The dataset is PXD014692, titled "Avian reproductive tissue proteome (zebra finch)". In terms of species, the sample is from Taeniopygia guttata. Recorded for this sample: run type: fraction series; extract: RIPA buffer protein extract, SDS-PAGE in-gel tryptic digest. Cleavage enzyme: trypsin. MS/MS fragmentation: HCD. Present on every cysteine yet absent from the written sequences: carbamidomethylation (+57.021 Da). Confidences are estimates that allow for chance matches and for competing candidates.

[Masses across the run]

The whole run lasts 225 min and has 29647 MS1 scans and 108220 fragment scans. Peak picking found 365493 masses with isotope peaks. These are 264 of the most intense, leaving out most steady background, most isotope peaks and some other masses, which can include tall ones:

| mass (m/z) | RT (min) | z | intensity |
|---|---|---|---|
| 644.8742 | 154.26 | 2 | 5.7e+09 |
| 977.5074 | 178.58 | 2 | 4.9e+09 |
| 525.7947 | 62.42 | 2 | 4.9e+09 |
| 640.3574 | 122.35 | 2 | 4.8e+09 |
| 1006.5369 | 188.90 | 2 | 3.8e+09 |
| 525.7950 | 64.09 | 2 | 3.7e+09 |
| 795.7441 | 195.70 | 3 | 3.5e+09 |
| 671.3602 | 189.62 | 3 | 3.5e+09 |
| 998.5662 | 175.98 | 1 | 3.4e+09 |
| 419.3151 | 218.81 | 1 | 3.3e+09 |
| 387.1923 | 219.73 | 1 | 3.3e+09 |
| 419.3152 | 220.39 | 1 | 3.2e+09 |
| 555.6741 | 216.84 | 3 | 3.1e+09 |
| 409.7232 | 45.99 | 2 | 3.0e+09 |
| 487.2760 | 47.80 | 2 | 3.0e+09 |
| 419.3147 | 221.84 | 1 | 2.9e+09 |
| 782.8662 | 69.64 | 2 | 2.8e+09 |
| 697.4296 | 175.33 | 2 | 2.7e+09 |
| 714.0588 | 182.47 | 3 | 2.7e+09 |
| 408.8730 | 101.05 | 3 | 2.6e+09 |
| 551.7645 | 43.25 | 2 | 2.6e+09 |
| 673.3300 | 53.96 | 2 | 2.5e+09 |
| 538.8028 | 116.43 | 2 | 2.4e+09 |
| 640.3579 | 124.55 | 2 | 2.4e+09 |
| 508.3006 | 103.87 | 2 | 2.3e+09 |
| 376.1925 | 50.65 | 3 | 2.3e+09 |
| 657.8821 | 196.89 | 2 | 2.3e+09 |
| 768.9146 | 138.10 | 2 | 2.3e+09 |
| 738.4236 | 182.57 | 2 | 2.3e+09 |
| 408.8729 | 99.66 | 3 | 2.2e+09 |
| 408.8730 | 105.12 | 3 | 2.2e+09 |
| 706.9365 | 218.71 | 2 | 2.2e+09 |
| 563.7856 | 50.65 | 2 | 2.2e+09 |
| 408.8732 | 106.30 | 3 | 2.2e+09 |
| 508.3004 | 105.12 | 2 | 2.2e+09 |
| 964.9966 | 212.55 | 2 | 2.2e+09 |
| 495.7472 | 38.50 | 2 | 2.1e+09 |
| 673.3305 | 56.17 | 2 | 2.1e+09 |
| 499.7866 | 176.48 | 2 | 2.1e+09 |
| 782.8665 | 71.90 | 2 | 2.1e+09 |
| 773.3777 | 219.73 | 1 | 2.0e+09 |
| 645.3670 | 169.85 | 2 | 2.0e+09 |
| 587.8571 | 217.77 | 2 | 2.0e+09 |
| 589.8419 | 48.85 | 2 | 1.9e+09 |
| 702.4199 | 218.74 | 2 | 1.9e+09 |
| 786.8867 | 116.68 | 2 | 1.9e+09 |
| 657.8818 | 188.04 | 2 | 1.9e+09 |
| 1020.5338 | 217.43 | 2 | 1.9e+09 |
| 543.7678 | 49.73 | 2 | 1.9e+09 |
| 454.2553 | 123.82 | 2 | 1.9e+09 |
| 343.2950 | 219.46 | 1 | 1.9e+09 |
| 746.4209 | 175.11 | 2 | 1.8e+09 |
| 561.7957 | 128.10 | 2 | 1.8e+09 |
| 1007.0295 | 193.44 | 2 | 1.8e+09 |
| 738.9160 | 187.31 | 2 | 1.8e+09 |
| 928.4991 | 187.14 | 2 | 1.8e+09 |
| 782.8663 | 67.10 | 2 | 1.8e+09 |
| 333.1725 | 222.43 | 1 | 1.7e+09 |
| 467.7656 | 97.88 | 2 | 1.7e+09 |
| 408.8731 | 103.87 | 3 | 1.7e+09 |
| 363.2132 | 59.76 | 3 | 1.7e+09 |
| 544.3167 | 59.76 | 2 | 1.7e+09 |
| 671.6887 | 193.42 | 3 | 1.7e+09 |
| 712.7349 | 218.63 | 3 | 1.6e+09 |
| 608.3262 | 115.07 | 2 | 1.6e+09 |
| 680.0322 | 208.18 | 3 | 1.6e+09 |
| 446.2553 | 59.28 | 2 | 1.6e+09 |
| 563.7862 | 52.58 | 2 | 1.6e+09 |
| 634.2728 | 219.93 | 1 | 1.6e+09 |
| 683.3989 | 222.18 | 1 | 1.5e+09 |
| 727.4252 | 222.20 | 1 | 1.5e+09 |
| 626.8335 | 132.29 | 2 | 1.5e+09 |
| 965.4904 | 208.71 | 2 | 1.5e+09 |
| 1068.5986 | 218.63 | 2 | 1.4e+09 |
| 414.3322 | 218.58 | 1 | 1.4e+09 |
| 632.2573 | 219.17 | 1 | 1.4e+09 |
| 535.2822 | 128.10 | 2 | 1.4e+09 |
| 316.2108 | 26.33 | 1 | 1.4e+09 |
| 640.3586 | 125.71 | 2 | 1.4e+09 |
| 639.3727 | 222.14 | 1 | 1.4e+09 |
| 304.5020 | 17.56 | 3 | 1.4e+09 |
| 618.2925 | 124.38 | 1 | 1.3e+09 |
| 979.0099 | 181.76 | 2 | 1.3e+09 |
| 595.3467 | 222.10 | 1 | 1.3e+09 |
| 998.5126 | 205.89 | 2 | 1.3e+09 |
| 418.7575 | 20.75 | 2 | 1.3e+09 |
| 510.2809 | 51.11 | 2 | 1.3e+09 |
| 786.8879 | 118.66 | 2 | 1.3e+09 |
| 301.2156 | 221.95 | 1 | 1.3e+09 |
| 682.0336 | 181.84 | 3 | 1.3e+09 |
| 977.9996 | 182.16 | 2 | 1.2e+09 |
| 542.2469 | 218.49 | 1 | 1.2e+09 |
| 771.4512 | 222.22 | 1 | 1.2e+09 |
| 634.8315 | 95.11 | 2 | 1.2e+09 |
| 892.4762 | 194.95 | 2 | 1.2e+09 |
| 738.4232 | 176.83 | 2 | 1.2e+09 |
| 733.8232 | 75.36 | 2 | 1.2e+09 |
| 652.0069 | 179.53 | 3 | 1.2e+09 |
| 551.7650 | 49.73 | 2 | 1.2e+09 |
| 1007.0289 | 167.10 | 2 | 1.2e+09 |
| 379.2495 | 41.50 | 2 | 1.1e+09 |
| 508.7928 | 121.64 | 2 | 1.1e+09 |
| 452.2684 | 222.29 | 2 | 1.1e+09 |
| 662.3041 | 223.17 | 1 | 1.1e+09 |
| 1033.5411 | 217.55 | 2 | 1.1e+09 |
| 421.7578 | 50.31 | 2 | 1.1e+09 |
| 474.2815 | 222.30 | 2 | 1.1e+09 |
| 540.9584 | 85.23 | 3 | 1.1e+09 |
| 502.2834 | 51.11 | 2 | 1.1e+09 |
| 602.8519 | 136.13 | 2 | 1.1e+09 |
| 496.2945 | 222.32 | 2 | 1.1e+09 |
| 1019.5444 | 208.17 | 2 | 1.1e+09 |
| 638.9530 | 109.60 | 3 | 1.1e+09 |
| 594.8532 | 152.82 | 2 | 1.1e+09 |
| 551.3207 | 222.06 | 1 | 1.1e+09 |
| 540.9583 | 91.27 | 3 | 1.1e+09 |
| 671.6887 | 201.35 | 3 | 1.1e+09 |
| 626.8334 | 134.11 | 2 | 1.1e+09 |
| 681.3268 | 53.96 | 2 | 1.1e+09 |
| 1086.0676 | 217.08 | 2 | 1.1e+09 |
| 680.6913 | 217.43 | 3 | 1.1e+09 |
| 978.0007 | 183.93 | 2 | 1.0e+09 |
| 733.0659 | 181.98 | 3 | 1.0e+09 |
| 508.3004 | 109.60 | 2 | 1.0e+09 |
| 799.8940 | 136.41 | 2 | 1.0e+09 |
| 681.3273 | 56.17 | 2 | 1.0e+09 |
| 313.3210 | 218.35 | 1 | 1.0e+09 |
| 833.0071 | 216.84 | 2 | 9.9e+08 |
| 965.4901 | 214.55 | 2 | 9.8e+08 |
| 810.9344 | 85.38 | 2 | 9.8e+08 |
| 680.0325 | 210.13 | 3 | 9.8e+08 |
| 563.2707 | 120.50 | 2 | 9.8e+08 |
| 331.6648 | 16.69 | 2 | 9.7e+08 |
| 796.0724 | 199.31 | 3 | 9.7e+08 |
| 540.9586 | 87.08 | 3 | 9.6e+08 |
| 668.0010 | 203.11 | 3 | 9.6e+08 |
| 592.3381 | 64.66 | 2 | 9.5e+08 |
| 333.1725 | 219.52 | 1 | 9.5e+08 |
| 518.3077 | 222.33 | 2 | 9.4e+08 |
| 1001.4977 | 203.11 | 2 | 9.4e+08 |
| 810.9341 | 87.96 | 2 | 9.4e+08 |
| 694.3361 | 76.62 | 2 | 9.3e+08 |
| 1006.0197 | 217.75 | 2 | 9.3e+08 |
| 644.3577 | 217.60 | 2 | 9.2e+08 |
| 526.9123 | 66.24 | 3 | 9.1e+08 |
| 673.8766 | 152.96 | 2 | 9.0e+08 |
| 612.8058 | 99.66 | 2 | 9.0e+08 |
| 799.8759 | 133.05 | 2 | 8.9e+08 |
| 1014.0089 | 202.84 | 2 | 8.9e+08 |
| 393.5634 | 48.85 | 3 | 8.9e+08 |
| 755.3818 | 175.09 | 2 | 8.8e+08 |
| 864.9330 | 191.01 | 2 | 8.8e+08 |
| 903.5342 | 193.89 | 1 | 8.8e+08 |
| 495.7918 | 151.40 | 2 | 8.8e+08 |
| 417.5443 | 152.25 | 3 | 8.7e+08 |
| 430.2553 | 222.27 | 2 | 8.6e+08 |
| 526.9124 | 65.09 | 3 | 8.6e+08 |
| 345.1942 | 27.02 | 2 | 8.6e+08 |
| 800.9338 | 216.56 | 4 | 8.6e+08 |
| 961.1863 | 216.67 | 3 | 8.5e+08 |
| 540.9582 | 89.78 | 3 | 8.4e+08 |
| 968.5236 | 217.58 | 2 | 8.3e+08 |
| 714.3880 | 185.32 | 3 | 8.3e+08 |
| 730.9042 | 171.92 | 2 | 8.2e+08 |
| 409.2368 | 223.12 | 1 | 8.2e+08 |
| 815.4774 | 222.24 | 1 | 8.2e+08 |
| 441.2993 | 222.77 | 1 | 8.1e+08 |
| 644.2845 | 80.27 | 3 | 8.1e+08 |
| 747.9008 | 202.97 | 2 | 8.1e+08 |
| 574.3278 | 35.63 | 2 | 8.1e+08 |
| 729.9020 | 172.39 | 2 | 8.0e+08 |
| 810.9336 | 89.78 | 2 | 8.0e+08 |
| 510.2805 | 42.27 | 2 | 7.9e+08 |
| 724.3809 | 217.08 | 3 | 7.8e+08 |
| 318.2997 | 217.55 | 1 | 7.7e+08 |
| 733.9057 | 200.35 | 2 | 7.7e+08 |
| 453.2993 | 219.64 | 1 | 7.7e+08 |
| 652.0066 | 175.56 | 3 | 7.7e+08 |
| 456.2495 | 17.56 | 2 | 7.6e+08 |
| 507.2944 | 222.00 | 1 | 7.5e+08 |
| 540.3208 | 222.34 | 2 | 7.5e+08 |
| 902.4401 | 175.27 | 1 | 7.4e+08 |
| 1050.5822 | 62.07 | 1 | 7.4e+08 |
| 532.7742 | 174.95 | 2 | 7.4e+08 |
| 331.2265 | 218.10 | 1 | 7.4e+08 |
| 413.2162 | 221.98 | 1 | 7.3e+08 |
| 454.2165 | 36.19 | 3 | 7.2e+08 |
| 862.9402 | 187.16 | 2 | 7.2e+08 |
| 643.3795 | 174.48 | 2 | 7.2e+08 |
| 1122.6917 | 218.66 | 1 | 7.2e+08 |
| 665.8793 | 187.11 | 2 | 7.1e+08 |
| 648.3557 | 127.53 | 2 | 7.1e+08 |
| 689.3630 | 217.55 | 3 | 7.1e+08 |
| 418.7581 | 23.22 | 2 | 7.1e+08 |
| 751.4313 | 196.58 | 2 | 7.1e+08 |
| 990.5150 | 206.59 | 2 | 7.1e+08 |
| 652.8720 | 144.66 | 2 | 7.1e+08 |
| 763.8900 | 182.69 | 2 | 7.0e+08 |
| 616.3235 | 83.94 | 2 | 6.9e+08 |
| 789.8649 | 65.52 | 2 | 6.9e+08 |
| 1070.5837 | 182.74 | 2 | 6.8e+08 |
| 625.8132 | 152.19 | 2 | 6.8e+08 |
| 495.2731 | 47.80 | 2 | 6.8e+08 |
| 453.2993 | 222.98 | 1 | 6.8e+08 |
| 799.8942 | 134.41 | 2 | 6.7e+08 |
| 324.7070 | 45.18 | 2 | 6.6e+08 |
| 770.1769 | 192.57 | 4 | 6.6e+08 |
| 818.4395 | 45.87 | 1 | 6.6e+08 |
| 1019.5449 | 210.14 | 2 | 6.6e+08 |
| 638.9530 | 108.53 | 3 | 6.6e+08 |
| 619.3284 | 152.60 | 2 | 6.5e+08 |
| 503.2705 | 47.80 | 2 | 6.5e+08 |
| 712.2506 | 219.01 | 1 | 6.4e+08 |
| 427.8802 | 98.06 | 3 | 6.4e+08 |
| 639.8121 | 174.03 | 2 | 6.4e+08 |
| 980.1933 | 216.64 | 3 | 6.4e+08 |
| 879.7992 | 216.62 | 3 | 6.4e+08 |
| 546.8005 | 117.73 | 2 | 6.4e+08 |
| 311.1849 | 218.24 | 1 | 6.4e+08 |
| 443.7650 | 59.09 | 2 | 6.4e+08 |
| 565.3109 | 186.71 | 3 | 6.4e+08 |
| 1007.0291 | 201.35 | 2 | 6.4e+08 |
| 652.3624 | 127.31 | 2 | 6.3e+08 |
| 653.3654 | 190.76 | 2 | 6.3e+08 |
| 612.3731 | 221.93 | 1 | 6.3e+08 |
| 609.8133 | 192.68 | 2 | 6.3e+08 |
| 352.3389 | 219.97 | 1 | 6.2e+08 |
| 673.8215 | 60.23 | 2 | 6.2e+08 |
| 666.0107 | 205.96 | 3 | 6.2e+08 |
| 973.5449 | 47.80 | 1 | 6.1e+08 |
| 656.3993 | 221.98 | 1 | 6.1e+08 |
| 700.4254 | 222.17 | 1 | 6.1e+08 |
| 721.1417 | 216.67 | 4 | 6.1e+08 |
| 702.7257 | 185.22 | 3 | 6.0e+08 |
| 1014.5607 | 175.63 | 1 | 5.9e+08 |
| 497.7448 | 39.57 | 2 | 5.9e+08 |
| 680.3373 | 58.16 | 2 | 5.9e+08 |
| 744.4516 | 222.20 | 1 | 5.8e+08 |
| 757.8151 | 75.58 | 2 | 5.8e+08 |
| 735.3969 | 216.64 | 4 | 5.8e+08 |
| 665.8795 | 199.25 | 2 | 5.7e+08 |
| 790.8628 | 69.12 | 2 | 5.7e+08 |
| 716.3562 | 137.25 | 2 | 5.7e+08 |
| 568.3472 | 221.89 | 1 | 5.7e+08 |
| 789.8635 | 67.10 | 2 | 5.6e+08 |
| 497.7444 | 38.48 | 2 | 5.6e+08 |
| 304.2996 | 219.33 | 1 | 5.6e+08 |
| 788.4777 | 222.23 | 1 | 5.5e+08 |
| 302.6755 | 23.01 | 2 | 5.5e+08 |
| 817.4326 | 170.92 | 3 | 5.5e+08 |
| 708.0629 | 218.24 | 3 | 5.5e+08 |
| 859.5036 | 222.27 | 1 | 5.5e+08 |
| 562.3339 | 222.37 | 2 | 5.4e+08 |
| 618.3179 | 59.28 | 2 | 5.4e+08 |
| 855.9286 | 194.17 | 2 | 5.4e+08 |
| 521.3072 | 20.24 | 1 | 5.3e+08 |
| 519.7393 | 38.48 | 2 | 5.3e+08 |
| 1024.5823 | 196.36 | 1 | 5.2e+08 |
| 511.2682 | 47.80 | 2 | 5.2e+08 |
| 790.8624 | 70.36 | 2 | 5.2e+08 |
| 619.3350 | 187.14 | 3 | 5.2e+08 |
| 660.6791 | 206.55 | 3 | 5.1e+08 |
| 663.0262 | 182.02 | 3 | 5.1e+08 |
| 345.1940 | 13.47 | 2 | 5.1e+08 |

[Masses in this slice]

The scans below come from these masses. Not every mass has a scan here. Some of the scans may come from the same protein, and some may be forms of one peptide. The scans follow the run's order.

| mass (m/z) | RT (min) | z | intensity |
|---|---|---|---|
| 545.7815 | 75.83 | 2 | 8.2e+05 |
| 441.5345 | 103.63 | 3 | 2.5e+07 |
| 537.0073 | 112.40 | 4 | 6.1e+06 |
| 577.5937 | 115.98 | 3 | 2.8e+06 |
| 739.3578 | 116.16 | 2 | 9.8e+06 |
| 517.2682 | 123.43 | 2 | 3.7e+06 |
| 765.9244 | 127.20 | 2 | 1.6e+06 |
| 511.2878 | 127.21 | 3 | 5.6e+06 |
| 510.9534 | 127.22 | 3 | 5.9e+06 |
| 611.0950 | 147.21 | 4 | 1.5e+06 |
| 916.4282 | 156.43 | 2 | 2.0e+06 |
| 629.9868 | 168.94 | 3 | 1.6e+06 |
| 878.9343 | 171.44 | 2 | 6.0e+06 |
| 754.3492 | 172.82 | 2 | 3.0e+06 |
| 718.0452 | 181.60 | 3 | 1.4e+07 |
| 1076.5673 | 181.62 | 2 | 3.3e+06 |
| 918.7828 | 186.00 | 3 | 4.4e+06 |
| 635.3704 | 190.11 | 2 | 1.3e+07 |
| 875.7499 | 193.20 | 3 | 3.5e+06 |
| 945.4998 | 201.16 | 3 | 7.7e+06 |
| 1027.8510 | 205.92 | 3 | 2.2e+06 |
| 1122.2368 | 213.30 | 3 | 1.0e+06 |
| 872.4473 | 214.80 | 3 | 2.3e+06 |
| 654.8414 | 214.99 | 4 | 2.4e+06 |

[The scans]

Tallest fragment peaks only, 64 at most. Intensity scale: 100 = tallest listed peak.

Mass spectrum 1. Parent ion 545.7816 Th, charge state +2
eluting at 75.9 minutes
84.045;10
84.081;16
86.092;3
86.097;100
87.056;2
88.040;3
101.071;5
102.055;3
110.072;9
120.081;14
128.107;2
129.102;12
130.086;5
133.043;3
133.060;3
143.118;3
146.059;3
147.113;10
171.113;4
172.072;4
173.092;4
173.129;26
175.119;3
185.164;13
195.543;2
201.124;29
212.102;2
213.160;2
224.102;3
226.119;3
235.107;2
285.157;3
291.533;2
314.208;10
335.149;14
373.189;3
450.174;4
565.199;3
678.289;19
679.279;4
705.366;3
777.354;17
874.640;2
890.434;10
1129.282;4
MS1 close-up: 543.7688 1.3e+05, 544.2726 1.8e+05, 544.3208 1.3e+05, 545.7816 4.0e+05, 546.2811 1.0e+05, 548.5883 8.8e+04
Putative IDs:
* SLIVIDDCR | 99%
Protein: Lymphocyte antigen 75 (LY75, A0A674HB33)
Explained peaks: imm L/I at 86.097 | b2 at 201.124 | a2 at 173.129 | y5 at 678.289 | y6 at 777.354 | y2 at 335.149 | int(IV-CO) at 185.164 | b3 at 314.208 | y7 at 890.434 | y3 at 450.174 | y4 at 565.199 | imm C(cam) at 133.043 | y1 at 175.119 | imm D at 88.040 | int(IV) at 213.160

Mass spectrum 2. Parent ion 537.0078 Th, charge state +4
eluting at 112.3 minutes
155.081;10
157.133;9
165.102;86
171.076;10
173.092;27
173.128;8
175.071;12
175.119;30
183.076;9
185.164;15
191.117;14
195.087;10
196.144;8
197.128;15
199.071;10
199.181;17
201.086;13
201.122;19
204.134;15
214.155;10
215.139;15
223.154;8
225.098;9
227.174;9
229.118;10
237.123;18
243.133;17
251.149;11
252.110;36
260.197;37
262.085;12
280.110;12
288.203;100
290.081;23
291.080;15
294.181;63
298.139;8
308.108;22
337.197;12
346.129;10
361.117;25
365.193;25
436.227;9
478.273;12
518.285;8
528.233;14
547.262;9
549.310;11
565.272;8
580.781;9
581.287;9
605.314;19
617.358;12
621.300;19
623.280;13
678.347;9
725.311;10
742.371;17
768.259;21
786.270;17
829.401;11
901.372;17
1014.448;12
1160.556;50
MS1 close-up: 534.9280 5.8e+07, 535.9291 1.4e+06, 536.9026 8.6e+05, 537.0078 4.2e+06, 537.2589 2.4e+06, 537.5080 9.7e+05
Putative IDs:
* FCEALGGHLPSFSHSEEIK | 90%
Protein: Lymphocyte antigen 75 (LY75, A0A674HB33)
Explained peaks: y10 at 1160.556 | y2 at 260.197 | b2 at 308.108 | y5 at 605.314 | y6 at 742.371 | a2 at 280.110 | y7 at 829.401 | y10++ isotope at 581.287 | y10++ at 580.781 | y4 at 518.285

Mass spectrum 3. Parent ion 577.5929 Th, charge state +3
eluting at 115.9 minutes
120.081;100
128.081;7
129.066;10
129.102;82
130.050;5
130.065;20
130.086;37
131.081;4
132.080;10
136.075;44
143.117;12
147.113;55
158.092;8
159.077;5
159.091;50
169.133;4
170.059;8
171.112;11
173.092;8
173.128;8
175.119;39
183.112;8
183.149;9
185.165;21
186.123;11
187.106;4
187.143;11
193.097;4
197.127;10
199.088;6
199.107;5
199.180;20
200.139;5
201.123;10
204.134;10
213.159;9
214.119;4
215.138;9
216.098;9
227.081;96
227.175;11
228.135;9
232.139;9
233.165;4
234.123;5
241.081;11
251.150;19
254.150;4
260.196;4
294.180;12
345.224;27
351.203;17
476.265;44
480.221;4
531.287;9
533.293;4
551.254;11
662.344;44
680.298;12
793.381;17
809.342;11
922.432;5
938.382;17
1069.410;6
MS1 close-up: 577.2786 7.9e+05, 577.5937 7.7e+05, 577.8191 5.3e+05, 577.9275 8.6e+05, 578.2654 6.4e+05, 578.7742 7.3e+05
Putative IDs:
* LHNDAEEEMWMGLR | 99%
Protein: Lymphocyte antigen 75 (LY75, A0A674HB33)
Explained peaks: imm W at 159.091 | y5 at 662.344 | y4 at 476.265 | y1 at 175.119 | y3 at 345.224 | b2 at 251.150 | y6 at 793.381 | b8 at 938.382 | b6 at 680.298 | b5 at 551.254 | b7 at 809.342 | y1-NH3 at 158.092 | y7 at 922.432 | b4 at 480.221

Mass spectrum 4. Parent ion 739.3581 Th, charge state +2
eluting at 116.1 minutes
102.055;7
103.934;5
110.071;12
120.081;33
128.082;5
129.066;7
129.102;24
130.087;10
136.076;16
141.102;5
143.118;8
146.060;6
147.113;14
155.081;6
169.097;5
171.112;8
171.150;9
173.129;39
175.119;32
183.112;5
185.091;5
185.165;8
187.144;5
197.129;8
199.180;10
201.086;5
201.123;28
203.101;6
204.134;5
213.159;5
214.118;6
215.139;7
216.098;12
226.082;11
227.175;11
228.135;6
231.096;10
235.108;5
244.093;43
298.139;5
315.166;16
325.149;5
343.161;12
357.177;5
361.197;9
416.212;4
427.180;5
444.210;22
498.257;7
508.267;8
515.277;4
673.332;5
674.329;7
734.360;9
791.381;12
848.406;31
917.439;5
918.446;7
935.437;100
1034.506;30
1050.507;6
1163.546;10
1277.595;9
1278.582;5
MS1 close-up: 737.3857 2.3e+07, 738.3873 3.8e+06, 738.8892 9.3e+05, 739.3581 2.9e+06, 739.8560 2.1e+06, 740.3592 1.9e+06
Putative IDs:
* SLNEVSGGPEFWR | 99%
Protein: Lymphocyte antigen 75 (LY75, A0A674HB33)
Explained peaks: y8 at 935.437 | int(NE) at 244.093 | a2 at 173.129 | imm F at 120.081 | y1 at 175.119 | y7 at 848.406 | y9 at 1034.506 | b2 at 201.123 | b4 at 444.210 | b3 at 315.166 | int(NE-CO) at 216.098 | int(NEV) at 343.161 | y6 at 791.381 | int(NE-H2O) at 226.082 | y10 at 1163.546 | y2 at 361.197 | y5 at 734.360 | y11 at 1277.595 | y3 at 508.267 | imm E at 102.055 | int(LN) at 228.135 | int(GP) at 155.081 | int(NEV-H2O) at 325.149 | b2-H2O at 183.112 | b3-NH3 at 298.139 | int(LNE) at 357.177 | b4-NH3 at 427.180 | a4 at 416.212

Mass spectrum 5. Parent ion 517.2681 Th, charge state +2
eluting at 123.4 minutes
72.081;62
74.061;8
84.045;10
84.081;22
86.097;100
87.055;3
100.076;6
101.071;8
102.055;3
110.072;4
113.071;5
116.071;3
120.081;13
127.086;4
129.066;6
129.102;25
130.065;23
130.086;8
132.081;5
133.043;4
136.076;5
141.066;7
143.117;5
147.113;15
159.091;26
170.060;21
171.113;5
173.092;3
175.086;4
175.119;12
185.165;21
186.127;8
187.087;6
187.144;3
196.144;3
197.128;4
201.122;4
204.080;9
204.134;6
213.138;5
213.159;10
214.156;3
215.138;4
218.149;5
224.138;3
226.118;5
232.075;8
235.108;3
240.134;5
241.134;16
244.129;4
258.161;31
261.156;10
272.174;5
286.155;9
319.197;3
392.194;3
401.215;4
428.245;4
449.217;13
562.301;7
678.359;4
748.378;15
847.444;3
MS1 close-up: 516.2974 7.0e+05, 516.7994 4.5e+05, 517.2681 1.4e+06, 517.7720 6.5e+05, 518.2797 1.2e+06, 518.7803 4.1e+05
Putative IDs:
* WVWIGMNK | 99%
Protein: Lymphocyte antigen 75 (LY75, A0A674HB33)
Explained peaks: imm L/I at 86.097 | imm V at 72.081 | a2 at 258.161 | imm W at 159.091 | y1-H2O at 129.102 | imm K-NH3 at 84.081 | y1 at 147.113 | y6 at 748.378 | y4 at 449.217 | y2 at 261.156 | b2 at 286.155 | y1-NH3 at 130.086 | y5 at 562.301 | int(IG-CO) at 143.117 | int(IG) at 171.113 | y2-NH3 at 244.129 | imm N at 87.055 | y7 at 847.444 | y3 at 392.194

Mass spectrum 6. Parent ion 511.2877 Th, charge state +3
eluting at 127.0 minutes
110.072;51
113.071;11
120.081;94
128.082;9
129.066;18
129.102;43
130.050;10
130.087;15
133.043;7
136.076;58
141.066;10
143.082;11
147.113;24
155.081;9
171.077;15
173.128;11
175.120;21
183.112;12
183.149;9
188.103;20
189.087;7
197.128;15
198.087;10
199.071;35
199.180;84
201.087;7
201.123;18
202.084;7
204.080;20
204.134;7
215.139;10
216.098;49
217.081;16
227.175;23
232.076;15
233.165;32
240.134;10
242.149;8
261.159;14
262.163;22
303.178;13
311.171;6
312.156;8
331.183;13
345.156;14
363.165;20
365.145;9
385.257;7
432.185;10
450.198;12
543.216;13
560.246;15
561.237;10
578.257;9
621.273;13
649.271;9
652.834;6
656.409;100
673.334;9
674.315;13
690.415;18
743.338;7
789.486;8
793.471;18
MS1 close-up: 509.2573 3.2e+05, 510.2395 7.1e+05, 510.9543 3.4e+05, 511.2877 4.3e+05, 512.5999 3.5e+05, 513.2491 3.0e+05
Putative IDs:
* LLYSNFHPLLTGR picked at isotope +1 | 30%
Protein: Lymphocyte antigen 75 (LY75, A0A674HB33), if the peptide is right
Explained peaks: y6 at 656.409 | imm F at 120.081 | a2 at 199.180 | imm Y at 136.076 | imm H at 110.072 | b2 at 227.175 | y1 at 175.120 | y7 at 793.471 | int(YSN) at 365.145 | y11++ at 652.834

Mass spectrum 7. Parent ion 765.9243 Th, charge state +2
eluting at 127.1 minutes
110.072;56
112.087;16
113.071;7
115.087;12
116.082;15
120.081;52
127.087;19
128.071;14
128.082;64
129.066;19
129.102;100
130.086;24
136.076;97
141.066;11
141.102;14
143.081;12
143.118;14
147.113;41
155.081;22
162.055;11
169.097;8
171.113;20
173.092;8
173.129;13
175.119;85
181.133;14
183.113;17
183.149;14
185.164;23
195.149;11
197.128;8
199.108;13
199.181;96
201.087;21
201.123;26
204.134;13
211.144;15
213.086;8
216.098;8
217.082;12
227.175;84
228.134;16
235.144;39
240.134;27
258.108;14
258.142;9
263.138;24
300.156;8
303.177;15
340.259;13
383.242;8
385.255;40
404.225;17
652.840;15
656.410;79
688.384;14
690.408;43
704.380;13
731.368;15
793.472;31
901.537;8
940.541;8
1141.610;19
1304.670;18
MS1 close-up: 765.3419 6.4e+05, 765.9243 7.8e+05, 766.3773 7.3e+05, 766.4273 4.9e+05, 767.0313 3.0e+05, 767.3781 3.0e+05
Putative IDs:
* LLYSNFHPLLTGR | 99%
Protein: Lymphocyte antigen 75 (LY75, A0A674HB33)
Explained peaks: imm Y at 136.076 | a2 at 199.181 | y1 at 175.119 | b2 at 227.175 | y6 at 656.410 | imm H at 110.072 | imm F at 120.081 | y7 at 793.472 | y10 at 1141.610 | y11 at 1304.670 | imm R-NH3 at 112.087 | y11++ at 652.840 | y8 at 940.541

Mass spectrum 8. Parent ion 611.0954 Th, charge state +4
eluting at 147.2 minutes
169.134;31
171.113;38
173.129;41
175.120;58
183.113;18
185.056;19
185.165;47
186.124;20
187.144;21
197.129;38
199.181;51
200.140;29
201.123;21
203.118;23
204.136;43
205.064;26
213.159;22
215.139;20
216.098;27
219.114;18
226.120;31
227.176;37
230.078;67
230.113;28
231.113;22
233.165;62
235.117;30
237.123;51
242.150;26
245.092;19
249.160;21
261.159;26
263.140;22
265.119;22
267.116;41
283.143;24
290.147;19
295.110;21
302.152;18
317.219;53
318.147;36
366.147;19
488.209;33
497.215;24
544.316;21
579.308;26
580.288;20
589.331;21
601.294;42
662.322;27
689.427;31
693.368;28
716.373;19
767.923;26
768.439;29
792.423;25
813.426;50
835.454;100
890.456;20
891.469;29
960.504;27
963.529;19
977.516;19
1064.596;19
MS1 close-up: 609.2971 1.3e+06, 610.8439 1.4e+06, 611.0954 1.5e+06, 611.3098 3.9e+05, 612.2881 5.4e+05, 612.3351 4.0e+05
Putative IDs:
* IGM[Oxidation]VYLVIGATQLTKPGHGAQLR picked at isotope +2 | 99%
Protein: Acrosin (H0YWZ8)
Explained peaks: y8 at 835.454 | y1 at 175.120 | b2 at 171.113 | b3 at 318.147 | b6 at 693.368 | y15++ at 767.923 | b7 at 792.423 | y5 at 544.316 | b5 at 580.288 | y10 at 1064.596 | y9 at 963.529

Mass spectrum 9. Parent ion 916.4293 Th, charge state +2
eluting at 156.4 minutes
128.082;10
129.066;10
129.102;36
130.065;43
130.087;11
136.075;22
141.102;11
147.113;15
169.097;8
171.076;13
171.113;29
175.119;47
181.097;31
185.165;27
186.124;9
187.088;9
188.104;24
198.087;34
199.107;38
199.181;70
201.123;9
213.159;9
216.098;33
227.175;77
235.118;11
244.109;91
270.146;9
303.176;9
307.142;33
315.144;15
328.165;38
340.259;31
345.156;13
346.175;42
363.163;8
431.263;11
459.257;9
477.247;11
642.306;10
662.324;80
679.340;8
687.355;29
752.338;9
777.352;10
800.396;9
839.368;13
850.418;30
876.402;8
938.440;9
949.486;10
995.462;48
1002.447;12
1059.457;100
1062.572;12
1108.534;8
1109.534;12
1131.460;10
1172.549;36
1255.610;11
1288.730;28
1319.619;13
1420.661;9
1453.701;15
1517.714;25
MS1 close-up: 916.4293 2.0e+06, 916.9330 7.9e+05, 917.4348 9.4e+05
Putative IDs:
* GWAPTFIGYSM[Oxidation]QGLCK | 99%
Protein: Solute carrier family 25 member 3 (SLC25A3, A0A674H361)
Explained peaks: y9 at 1059.457 | b2 at 244.109 | y9-CH4SO at 995.462 | int(PTF) at 346.175 | int(PTF-H2O) at 328.165 | y1-H2O at 129.102 | y10 at 1172.549 | y2 at 307.142 | y13 at 1517.714 | imm Y at 136.075 | y1 at 147.113 | b3 at 315.144 | y11 at 1319.619 | y7 at 839.368 | y8 at 1002.447 | y4 at 477.247 | y11-CH4SO at 1255.610 | y1-NH3 at 130.087 | b6-H2O at 642.306 | int(PTFI) at 459.257 | y6 at 752.338 | y12 at 1420.661 | y8-CH4SO at 938.440 | int(APT) at 270.146 | int(PTFIGY) at 679.340

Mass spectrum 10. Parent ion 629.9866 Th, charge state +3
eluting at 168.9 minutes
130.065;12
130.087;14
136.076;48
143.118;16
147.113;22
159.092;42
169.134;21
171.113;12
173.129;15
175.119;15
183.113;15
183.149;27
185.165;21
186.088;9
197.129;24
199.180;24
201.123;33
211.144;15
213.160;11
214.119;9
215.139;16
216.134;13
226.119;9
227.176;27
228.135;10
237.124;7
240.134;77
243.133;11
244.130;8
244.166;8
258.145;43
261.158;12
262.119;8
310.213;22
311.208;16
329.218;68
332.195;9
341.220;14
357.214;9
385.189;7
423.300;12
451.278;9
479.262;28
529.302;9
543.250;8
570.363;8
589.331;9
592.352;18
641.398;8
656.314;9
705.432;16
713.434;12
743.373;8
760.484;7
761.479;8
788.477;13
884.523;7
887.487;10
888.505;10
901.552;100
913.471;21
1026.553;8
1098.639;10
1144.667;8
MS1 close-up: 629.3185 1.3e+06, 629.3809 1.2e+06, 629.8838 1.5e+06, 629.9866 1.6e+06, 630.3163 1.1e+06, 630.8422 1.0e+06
Putative IDs:
* QDGYPLWLGLSIHDGSK picked at isotope +2 | 60%
Protein: Lymphocyte antigen 75 (LY75, A0A674HB33), if the peptide is right
Explained peaks: imm Y at 136.076 | imm W at 159.092 | y1 at 147.113 | y9 at 913.471 | y1-NH3 at 130.087 | y2-H2O at 216.134 | y5 at 543.250 | y7 at 743.373 | y10 at 1026.553

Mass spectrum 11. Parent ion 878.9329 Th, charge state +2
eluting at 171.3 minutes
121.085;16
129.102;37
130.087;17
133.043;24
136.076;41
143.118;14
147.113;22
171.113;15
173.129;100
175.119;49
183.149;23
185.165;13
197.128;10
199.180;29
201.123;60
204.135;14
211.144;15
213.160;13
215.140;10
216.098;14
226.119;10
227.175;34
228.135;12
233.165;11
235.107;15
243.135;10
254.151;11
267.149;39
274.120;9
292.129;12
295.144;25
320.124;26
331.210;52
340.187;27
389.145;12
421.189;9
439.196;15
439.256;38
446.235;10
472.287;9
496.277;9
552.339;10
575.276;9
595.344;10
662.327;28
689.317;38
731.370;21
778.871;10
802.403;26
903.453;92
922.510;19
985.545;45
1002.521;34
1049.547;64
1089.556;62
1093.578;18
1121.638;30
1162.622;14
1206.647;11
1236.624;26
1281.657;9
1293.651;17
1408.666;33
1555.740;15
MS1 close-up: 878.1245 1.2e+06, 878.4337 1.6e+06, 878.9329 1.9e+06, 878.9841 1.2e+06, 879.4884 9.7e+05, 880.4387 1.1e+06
Putative IDs:
* SIFN[Deamidated]GFSVTINEDGVR picked at isotope +1 | 90%
Protein: Solute carrier family 25 member 3 (SLC25A3, A0A674H361)
Explained peaks: a2 at 173.129 | y8 at 903.453 | y10 at 1089.556 | b2 at 201.123 | y3 at 331.210 | y1 at 175.119 | y6 at 689.317 | y9 at 1002.521 | y13 at 1408.666 | y7 at 802.403 | int(FN[Deamidated]G) at 320.124 | y11 at 1236.624 | y12 at 1293.651 | int(FS) at 235.107 | y14 at 1555.740 | int(IN) at 228.135 | int(GFS) at 292.129 | y4 at 446.235 | int(TI) at 215.140 | int(TI-H2O) at 197.128 | y5 at 575.276 | int(GFS-H2O) at 274.120

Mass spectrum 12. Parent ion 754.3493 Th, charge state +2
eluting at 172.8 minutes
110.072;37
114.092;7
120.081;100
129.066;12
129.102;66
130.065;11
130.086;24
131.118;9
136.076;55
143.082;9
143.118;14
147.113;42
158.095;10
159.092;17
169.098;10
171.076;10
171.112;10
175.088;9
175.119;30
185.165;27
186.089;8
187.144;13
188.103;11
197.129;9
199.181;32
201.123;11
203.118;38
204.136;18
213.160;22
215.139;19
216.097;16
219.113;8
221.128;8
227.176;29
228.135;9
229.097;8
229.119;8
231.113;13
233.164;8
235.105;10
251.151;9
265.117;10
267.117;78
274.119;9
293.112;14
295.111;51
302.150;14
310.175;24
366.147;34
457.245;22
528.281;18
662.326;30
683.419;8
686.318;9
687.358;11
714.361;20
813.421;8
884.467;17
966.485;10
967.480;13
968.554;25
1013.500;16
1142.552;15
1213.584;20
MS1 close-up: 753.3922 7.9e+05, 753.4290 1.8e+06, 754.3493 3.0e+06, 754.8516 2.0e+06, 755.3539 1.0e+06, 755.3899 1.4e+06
Putative IDs:
* M[Oxidation]FAEEGIWAFYK | 99%
Protein: Solute carrier family 25 member 3 (SLC25A3, A0A674H361)
Explained peaks: imm F at 120.081 | a2 at 267.117 | y1-H2O at 129.102 | imm Y at 136.076 | b2 at 295.111 | y1 at 147.113 | b3 at 366.147 | y1-NH3 at 130.086 | y2 at 310.175 | y3 at 457.245 | y10 at 1213.584 | y5 at 714.361 | y4 at 528.281 | y7 at 884.467 | imm W at 159.092 | y8 at 1013.500 | y9 at 1142.552 | b3-CH4SO at 302.150 | int(GI-CO) at 143.118 | b2-CH4SO at 231.113 | int(GI) at 171.112 | int(FA) at 219.113

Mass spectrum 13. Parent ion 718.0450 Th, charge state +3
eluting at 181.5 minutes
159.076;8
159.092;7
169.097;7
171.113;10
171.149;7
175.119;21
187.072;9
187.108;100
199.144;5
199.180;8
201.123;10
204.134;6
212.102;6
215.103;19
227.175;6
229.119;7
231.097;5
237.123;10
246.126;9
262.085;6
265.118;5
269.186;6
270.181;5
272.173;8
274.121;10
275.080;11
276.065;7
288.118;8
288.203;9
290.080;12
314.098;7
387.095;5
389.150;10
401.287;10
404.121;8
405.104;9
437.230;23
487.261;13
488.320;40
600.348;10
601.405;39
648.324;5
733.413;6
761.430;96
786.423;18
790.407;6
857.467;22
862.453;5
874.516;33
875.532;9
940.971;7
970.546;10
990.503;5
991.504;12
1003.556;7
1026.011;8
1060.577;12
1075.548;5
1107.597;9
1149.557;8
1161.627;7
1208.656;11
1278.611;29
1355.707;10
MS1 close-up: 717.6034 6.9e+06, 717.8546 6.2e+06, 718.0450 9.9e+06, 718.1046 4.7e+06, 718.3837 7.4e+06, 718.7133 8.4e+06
Putative IDs:
* IWHPNITETGEICLSLLR | 99%
Protein: E2 NEDD8-conjugating enzyme (UBE2F, A0A674GVY0)
Explained peaks: y6 at 761.430 | y4 at 488.320 | y5 at 601.405 | y7 at 874.516 | b11 at 1278.611 | b3 at 437.230 | y1 at 175.119 | y9 at 1060.577 | b8 at 991.504 | int(LS) at 201.123 | int(IC) at 274.121 | y3 at 401.287 | y2 at 288.203 | int(IC-CO) at 246.126 | int(GE) at 187.072 | int(TG) at 159.076 | a2 at 272.173 | b10 at 1149.557 | int(LL-CO) at 199.180 | int(ETG) at 288.118 | y8 at 1003.556 | imm W at 159.092 | y10 at 1161.627 | int(LL) at 227.175 | int(PN) at 212.102 | int(TE) at 231.097 | b7 at 862.453 | b5 at 648.324

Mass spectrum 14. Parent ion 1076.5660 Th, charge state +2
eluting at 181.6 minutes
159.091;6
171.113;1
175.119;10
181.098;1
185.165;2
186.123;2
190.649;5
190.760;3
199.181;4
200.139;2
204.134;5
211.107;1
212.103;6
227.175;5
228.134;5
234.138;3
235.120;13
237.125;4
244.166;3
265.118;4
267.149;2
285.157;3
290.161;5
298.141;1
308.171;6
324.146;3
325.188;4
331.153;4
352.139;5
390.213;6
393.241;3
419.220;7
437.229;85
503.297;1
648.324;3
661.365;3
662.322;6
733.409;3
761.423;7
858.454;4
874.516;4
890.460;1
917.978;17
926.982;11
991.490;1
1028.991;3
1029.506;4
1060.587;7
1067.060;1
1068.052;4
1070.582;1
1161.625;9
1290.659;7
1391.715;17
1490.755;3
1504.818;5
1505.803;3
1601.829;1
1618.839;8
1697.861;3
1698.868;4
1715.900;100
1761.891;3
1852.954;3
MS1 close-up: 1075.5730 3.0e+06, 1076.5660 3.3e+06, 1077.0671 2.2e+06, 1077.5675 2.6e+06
The same neutral mass as scan 13, at another charge and at about the same time. The peaks in common include scan 13's b3, b5, b8, y1, y7, y9 and y10.
Putative IDs:
* IWHPNITETGEICLSLLR | 99%
Protein: E2 NEDD8-conjugating enzyme (UBE2F, A0A674GVY0)
Explained peaks: y15 at 1715.900 | b3 at 437.229 | b12 at 1391.715 | y16-H2O++ at 917.978 | int(HP) at 235.120 | y16++ at 926.982 | y1 at 175.119 | y10 at 1161.625 | y14 at 1618.839 | y9 at 1060.587 | b3-H2O at 419.220 | y11 at 1290.659 | int(PN) at 212.103 | imm W at 159.091 | y13 at 1504.818 | int(NI) at 228.134 | int(LL) at 227.175 | int(PNI) at 325.188 | y15-NH3 at 1698.868 | int(LL-CO) at 199.181 | y15++ at 858.454 | y7 at 874.516 | p-NH3++ at 1068.052 | int(WH) at 324.146 | b5 at 648.324 | y16 at 1852.954 | y15-H2O at 1697.861 | int(NI-CO) at 200.139 | b8 at 991.490 | y14-NH3 at 1601.829

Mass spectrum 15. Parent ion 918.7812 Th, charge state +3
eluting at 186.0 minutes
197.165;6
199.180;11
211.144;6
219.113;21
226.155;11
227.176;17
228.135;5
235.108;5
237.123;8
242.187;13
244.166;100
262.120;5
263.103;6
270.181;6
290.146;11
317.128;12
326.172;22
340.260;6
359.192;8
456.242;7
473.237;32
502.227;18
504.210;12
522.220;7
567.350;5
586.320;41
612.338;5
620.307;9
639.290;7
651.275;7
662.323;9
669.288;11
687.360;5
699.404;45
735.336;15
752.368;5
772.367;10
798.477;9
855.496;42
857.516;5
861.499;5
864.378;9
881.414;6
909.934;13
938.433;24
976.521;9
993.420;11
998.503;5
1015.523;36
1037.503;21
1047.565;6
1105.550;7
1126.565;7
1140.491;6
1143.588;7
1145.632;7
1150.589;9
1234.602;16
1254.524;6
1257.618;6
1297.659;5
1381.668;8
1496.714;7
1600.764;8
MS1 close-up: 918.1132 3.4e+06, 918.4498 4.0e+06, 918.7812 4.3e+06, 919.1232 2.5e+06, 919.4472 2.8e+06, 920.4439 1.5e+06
Putative IDs:
* KIPLDFFDEEFNNQCGVILNDPK picked at isotope +2 | 75%
* KIPLDFFDEEFN[Deamidated]NQCGVILNDPK picked at isotope +1 | 20%
Protein: Lymphocyte antigen 75 (LY75, A0A674HB33)
Explained peaks (best match): y2 at 244.166 | y6 at 699.404 | y8 at 855.496 | y5 at 586.320 | y9 at 1015.523 | y4 at 473.237 | int(PLD) at 326.172 | int(IL) at 227.176 | b10 at 1234.602 | int(PLDFFD) at 735.336 | b2 at 242.187 | int(CGV) at 317.128 | int(IL-CO) at 199.180 | y2-H2O at 226.155 | y11-H2O++ at 620.307 | b8 at 976.521 | y7 at 798.477 | b11 at 1381.668 | y3 at 359.192 | y4++ at 237.123 | y10-NH3 at 1126.565 | y10 at 1143.588 | b9 at 1105.550 | int(IP) at 211.144 | int(DF) at 263.103 | y11 at 1257.618 | int(GVI) at 270.181 | b5 at 567.350 | y9-NH3 at 998.503 | int(FN) at 262.120 | int(DF-CO) at 235.108 | b7 at 861.499 | int(LN) at 228.135

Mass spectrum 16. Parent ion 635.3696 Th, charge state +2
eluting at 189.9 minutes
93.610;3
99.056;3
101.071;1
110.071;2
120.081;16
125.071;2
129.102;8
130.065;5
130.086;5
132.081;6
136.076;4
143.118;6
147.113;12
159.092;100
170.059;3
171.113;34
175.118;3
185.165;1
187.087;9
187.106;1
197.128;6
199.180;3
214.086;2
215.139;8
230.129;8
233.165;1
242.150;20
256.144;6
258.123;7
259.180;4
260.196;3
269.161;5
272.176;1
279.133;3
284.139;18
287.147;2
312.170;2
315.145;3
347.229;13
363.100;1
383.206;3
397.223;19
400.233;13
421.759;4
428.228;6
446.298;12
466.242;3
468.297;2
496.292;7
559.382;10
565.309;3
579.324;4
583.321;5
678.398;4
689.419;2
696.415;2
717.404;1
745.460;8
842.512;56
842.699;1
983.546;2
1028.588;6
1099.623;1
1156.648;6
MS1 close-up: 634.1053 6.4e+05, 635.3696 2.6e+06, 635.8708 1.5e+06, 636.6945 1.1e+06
Putative IDs:
* LGAWPWIVSLK | 99%
Protein: Acrosin (H0YWZ8)
Explained peaks: imm W at 159.092 | y7 at 842.512 | b2 at 171.113 | b3 at 242.150 | int(PWI) at 397.223 | int(WP) at 284.139 | a4 at 400.233 | y3 at 347.229 | y4 at 446.298 | y1 at 147.113 | y5 at 559.382 | y1-H2O at 129.102 | int(AW-CO) at 230.129 | y6 at 745.460 | int(AW) at 258.123 | int(PWIV) at 496.292 | a2 at 143.118 | y8 at 1028.588 | int(WP-CO) at 256.144 | b4 at 428.228 | y10 at 1156.648 | int(PWIVS) at 583.321 | y1-NH3 at 130.086 | y7++ at 421.759 | int(GAW) at 315.145 | y2 at 260.196 | int(VS) at 187.106 | y9 at 1099.623

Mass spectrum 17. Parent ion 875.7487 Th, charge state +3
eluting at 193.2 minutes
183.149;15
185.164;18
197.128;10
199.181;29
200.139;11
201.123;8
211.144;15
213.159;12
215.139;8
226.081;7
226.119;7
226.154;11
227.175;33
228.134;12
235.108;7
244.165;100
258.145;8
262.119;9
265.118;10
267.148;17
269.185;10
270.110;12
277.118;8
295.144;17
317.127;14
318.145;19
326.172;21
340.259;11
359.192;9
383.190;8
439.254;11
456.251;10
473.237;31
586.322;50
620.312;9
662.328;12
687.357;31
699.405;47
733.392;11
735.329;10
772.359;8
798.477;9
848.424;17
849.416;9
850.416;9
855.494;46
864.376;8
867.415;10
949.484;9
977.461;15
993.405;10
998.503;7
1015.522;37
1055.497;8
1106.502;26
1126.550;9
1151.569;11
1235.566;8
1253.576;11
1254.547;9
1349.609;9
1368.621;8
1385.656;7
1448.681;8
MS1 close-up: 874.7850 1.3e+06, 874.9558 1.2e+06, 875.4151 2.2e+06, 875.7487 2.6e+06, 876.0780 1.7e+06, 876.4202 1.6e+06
Putative IDs:
* IPLDFFDEEFNNQCGVILNDPK picked at isotope +1 | 85%
* IPLDFFDEEFN[Deamidated]NQCGVILNDPK | 5%
* IPLDFFDEEFNN[Deamidated]QCGVILNDPK | 5%
Protein: Lymphocyte antigen 75 (LY75, A0A674HB33)
Explained peaks (best match): y2 at 244.165 | b5 at 586.322 | y6 at 699.405 | y8 at 855.494 | y9 at 1015.522 | int(IL) at 227.175 | y4 at 473.237 | int(IL-CO) at 199.181 | b9 at 1106.502 | int(PLD) at 326.172 | int(VI-CO) at 185.164 | b7 at 848.424 | int(FF) at 295.144 | int(FF-CO) at 267.148 | b8 at 977.461 | b2 at 211.144 | a2 at 183.149 | int(CGV) at 317.127 | int(VI) at 213.159 | int(LN) at 228.134 | y2-H2O at 226.154 | b4 at 439.254 | int(LN-CO) at 200.139 | b10 at 1253.576 | b6 at 733.392 | y11-H2O++ at 620.312 | b11-H2O at 1349.609 | int(FN) at 262.119 | y10-NH3 at 1126.550 | y7 at 798.477 | y3 at 359.192 | b10-H2O at 1235.566 | int(EF) at 277.118 | y9-NH3 at 998.503

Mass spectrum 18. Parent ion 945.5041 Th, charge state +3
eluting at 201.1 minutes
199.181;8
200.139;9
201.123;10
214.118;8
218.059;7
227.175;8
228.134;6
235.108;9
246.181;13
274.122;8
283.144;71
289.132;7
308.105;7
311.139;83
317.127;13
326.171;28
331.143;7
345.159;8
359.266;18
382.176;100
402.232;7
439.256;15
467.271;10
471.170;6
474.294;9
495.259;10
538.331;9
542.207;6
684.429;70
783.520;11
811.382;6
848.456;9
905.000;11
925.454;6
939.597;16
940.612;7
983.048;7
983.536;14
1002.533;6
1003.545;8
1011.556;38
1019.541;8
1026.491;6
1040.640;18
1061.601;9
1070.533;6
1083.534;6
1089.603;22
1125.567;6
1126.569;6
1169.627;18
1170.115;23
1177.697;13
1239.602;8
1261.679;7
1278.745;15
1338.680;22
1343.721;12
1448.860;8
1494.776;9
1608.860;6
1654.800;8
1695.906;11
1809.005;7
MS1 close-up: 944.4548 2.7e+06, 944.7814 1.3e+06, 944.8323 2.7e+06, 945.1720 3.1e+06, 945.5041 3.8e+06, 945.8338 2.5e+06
Putative IDs:
* FYALCGVGGVLSCGLTHTGVVPLDLVK picked at isotope +2 | 99%
Protein: Solute carrier family 25 member 3 (SLC25A3, A0A674H361)
Explained peaks: b3 at 382.176 | b2 at 311.139 | a2 at 283.144 | y6 at 684.429 | y20++ at 1011.556 | int(PLD) at 326.171 | y22++ at 1089.603 | y3 at 359.266 | y23++ at 1169.627 | y10 at 1040.640 | y9 at 939.597 | y12 at 1278.745 | int(PLDL) at 439.256 | int(CGV) at 317.127 | y2 at 246.181 | y11 at 1177.697 | y16 at 1695.906 | y17++ at 905.000 | b4 at 495.259 | int(LS) at 201.123 | y16++ at 848.456 | int(YA) at 235.108 | y4 at 474.294 | int(GVG) at 214.118 | int(LC) at 274.122 | y14 at 1448.860 | int(ALC) at 345.159 | int(LCG) at 331.143 | y25++ at 1261.679 | int(CG) at 218.059 | y17 at 1809.005 | y19++ at 983.048 | y15 at 1608.860 | b7 at 811.382

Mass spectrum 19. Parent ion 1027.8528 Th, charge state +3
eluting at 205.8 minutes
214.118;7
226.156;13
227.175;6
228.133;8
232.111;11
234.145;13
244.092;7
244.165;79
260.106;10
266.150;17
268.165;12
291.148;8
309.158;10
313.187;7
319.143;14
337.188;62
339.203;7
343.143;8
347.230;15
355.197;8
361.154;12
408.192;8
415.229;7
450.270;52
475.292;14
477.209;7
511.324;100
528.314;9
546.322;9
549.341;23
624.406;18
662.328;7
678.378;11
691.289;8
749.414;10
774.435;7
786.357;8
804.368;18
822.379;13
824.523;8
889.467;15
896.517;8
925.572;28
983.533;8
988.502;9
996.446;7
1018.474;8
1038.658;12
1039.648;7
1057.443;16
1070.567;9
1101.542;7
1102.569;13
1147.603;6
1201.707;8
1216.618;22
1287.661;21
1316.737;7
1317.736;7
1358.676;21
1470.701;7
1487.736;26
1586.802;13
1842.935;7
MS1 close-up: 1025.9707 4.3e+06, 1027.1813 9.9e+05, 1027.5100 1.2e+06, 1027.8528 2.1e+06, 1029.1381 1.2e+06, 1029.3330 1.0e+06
Putative IDs:
* CVTFGGSLPSISDQADQDYITSLLPGLPK picked at isotope +2 | 90%
Protein: Lymphocyte antigen 75 (LY75, A0A674HB33)
Explained peaks: y5 at 511.324 | y2 at 244.165 | y9 at 925.572 | b8-H2O at 804.368 | y6 at 624.406 | y2-H2O at 226.156 | b8 at 822.379 | int(LPG) at 268.165 | b3 at 361.154 | y10 at 1038.658 | a2 at 232.111 | b2 at 260.106 | y8 at 824.523 | b7-H2O at 691.289 | int(GSLP) at 355.197 | y11 at 1201.707 | b3-H2O at 343.143 | b11-H2O at 1101.542 | y12 isotope at 1317.736 | y12 at 1316.737

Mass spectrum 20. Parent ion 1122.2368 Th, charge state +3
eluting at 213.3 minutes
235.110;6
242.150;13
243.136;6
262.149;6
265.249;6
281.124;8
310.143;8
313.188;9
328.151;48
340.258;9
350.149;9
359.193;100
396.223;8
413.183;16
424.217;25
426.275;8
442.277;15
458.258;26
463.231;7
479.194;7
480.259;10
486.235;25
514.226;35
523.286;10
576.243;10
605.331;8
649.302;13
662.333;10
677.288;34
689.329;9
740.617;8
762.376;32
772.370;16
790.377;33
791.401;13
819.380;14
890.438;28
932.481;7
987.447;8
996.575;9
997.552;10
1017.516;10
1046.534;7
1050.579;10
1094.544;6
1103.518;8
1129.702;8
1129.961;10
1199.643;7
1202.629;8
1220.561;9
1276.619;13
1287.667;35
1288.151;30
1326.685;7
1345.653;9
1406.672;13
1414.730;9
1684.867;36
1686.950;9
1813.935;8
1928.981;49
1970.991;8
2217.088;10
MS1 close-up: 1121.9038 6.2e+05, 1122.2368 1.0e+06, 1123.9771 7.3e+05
Putative IDs:
* TPEWYIPDEIGIHGAPLVVDGAELWFVPDK picked at isotope +1 | 90%
Protein: Lymphocyte antigen 75 (LY75, A0A674HB33)
Explained peaks: y3 at 359.193 | b3 at 328.151 | y15 at 1684.867 | b4 at 514.226 | y24++ at 1287.667 | b5 at 677.288 | b6 at 790.377 | a6 at 762.376 | y4 at 458.258 | a4 at 486.235 | int(PEW) at 413.183 | b6-H2O at 772.370 | y11 at 1276.619 | a5 at 649.302 | y6 at 791.401 | int(PEWY) at 576.243 | int(WY) at 350.149 | int(PEWYI) at 689.329 | y5 at 605.331 | b3-H2O at 310.143 | b18-H2O at 1970.991 | int(EWY) at 479.194 | int(WYI) at 463.231 | int(EI) at 243.136

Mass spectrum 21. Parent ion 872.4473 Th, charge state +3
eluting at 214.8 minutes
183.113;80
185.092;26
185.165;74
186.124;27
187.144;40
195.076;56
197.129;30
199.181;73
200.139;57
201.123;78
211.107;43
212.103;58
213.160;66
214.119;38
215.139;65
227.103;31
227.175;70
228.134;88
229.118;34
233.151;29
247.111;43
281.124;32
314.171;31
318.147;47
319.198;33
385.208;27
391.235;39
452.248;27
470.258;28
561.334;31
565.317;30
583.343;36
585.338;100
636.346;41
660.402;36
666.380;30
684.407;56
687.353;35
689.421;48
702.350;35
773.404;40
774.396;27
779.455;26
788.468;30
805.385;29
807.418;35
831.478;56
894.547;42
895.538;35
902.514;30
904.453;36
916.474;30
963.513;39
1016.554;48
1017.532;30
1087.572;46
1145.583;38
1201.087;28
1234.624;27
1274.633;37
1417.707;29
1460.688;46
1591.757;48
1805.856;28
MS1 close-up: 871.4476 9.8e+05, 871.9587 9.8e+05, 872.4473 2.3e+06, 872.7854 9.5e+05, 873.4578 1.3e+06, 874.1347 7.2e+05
Putative IDs:
* LNPSATLLTIMDAEENAFVSTHIK | 90%
Protein: Lymphocyte antigen 75 (LY75, A0A674HB33)
Explained peaks: y5 at 585.338 | b2 at 228.134 | a2 at 200.139 | y6 at 684.407 | y7 at 831.478 | y14 at 1591.757 | y9 at 1016.554 | y13 at 1460.688 | b2-NH3 at 211.107 | y10 at 1145.583 | y11 at 1274.633 | int(PSATLL) at 583.343 | y8 at 902.514 | int(PSATL) at 470.258 | y16 at 1805.856

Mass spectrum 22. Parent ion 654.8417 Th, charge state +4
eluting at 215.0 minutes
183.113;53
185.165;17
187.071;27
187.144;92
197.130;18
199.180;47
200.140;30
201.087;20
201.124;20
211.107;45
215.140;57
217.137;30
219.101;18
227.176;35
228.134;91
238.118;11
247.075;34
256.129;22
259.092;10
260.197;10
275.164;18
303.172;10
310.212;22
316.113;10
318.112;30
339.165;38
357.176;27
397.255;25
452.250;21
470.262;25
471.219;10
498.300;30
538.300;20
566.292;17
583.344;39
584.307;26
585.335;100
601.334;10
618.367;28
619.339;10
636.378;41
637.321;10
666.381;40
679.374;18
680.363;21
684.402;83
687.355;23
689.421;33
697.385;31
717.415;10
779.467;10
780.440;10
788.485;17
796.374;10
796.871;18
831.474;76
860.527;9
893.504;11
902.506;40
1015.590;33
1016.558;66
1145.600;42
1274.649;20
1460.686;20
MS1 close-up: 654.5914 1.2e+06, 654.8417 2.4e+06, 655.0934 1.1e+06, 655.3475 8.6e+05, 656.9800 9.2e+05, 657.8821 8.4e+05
Putative IDs:
* LNPSATLLTIMDAEENAFVSTHIK picked at isotope +1 | 99%
Protein: Lymphocyte antigen 75 (LY75, A0A674HB33)
Explained peaks: y5 at 585.335 | int(TL-CO) at 187.144 | b2 at 228.134 | y6 at 684.402 | y7 at 831.474 | y9 at 1016.558 | int(TL) at 215.140 | int(LL-CO) at 199.180 | b2-NH3 at 211.107 | y10 at 1145.600 | y6-H2O at 666.381 | y8 at 902.506 | int(PSATLL) at 583.344 | int(LL) at 227.176 | int(MD) at 247.075 | b7 at 697.385 | a2 at 200.140 | y4 at 498.300 | int(MDA) at 318.112 | int(PSAT) at 357.176 | int(DA) at 187.071 | b6 at 584.307 | int(PSATL) at 470.262 | y3 at 397.255 | int(PSA) at 256.129 | b7-NH3 at 680.363 | y11 at 1274.649 | y13 at 1460.686 | int(AE) at 201.087 | int(TL-H2O) at 197.130 | y14++ isotope at 796.871 | b7-H2O at 679.374 | b6-H2O at 566.292 | int(PSA-H2O) at 238.118 | b9-H2O at 893.504 | int(DAE) at 316.113 | int(EE) at 259.092 | y14++ at 796.374 | y2 at 260.197

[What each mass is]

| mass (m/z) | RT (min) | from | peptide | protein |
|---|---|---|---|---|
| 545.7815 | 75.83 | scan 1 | SLIVIDDCR | LY75 |
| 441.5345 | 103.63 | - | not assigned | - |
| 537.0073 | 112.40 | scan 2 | FCEALGGHLPSFSHSEEIK | LY75 |
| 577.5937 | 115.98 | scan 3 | LHNDAEEEMWMGLR | LY75 |
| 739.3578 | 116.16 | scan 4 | SLNEVSGGPEFWR | LY75 |
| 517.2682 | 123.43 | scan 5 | WVWIGMNK | LY75 |
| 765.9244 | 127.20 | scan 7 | LLYSNFHPLLTGR | LY75 |
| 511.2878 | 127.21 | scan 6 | LLYSNFHPLLTGR picked at isotope +1 (only a guess) | LY75, if the peptide is right |
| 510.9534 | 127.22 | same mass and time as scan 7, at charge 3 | LLYSNFHPLLTGR | LY75 |
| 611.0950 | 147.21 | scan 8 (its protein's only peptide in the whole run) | IGM[Oxidation]VYLVIGATQLTKPGHGAQLR picked at isotope +2 | Acrosin (H0YWZ8) (rests on one peptide) |
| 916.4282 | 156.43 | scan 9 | GWAPTFIGYSM[Oxidation]QGLCK | SLC25A3 |
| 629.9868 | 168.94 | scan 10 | QDGYPLWLGLSIHDGSK picked at isotope +2 (uncertain) | LY75, if the peptide is right |
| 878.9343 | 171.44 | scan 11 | SIFN[Deamidated]GFSVTINEDGVR picked at isotope +1 | SLC25A3 |
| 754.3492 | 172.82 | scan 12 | M[Oxidation]FAEEGIWAFYK | SLC25A3 |
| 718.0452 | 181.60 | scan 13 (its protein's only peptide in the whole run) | IWHPNITETGEICLSLLR | UBE2F (rests on one peptide) |
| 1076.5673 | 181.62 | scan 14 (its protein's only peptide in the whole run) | IWHPNITETGEICLSLLR | UBE2F (rests on one peptide) |
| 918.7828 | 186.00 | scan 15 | KIPLDFFDEEFNNQCGVILNDPK picked at isotope +2 (uncertain) | LY75 |
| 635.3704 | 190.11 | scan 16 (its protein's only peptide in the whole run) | LGAWPWIVSLK | Acrosin (H0YWZ8) (rests on one peptide) |
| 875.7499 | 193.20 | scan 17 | IPLDFFDEEFNNQCGVILNDPK picked at isotope +1 | LY75 |
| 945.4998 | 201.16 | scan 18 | FYALCGVGGVLSCGLTHTGVVPLDLVK picked at isotope +2 | SLC25A3 |
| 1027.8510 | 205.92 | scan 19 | CVTFGGSLPSISDQADQDYITSLLPGLPK picked at isotope +2 | LY75 |
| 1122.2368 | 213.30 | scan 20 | TPEWYIPDEIGIHGAPLVVDGAELWFVPDK picked at isotope +1 | LY75 |
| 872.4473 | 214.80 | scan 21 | LNPSATLLTIMDAEENAFVSTHIK | LY75 |
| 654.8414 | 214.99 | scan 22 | LNPSATLLTIMDAEENAFVSTHIK picked at isotope +1 | LY75 |

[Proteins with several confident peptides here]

- Scans 1, 2, 3, 4, 5, 7, 15, 17, 19, 20, 21 and 22: 11 peptides of Lymphocyte antigen 75 (LY75, A0A674HB33). These scans cover residues 48-56, 341-353, 410-423, 674-692, 707-714, 801-830, 978-1006, 1029-1041, 1044-1066 and 1571-1594 of its 1734 residues. Scans 6 and 10 may belong here too.
- Scans 8 and 16: 2 peptides of Acrosin (H0YWZ8). These scans cover residues 56-66 and 100-122 of its 296 residues.
- Scans 9, 11, 12 and 18: 4 peptides of Solute carrier family 25 member 3 (SLC25A3, A0A674H361). These scans cover residues 61-87, 99-114, 119-134 and 204-215 of its 359 residues.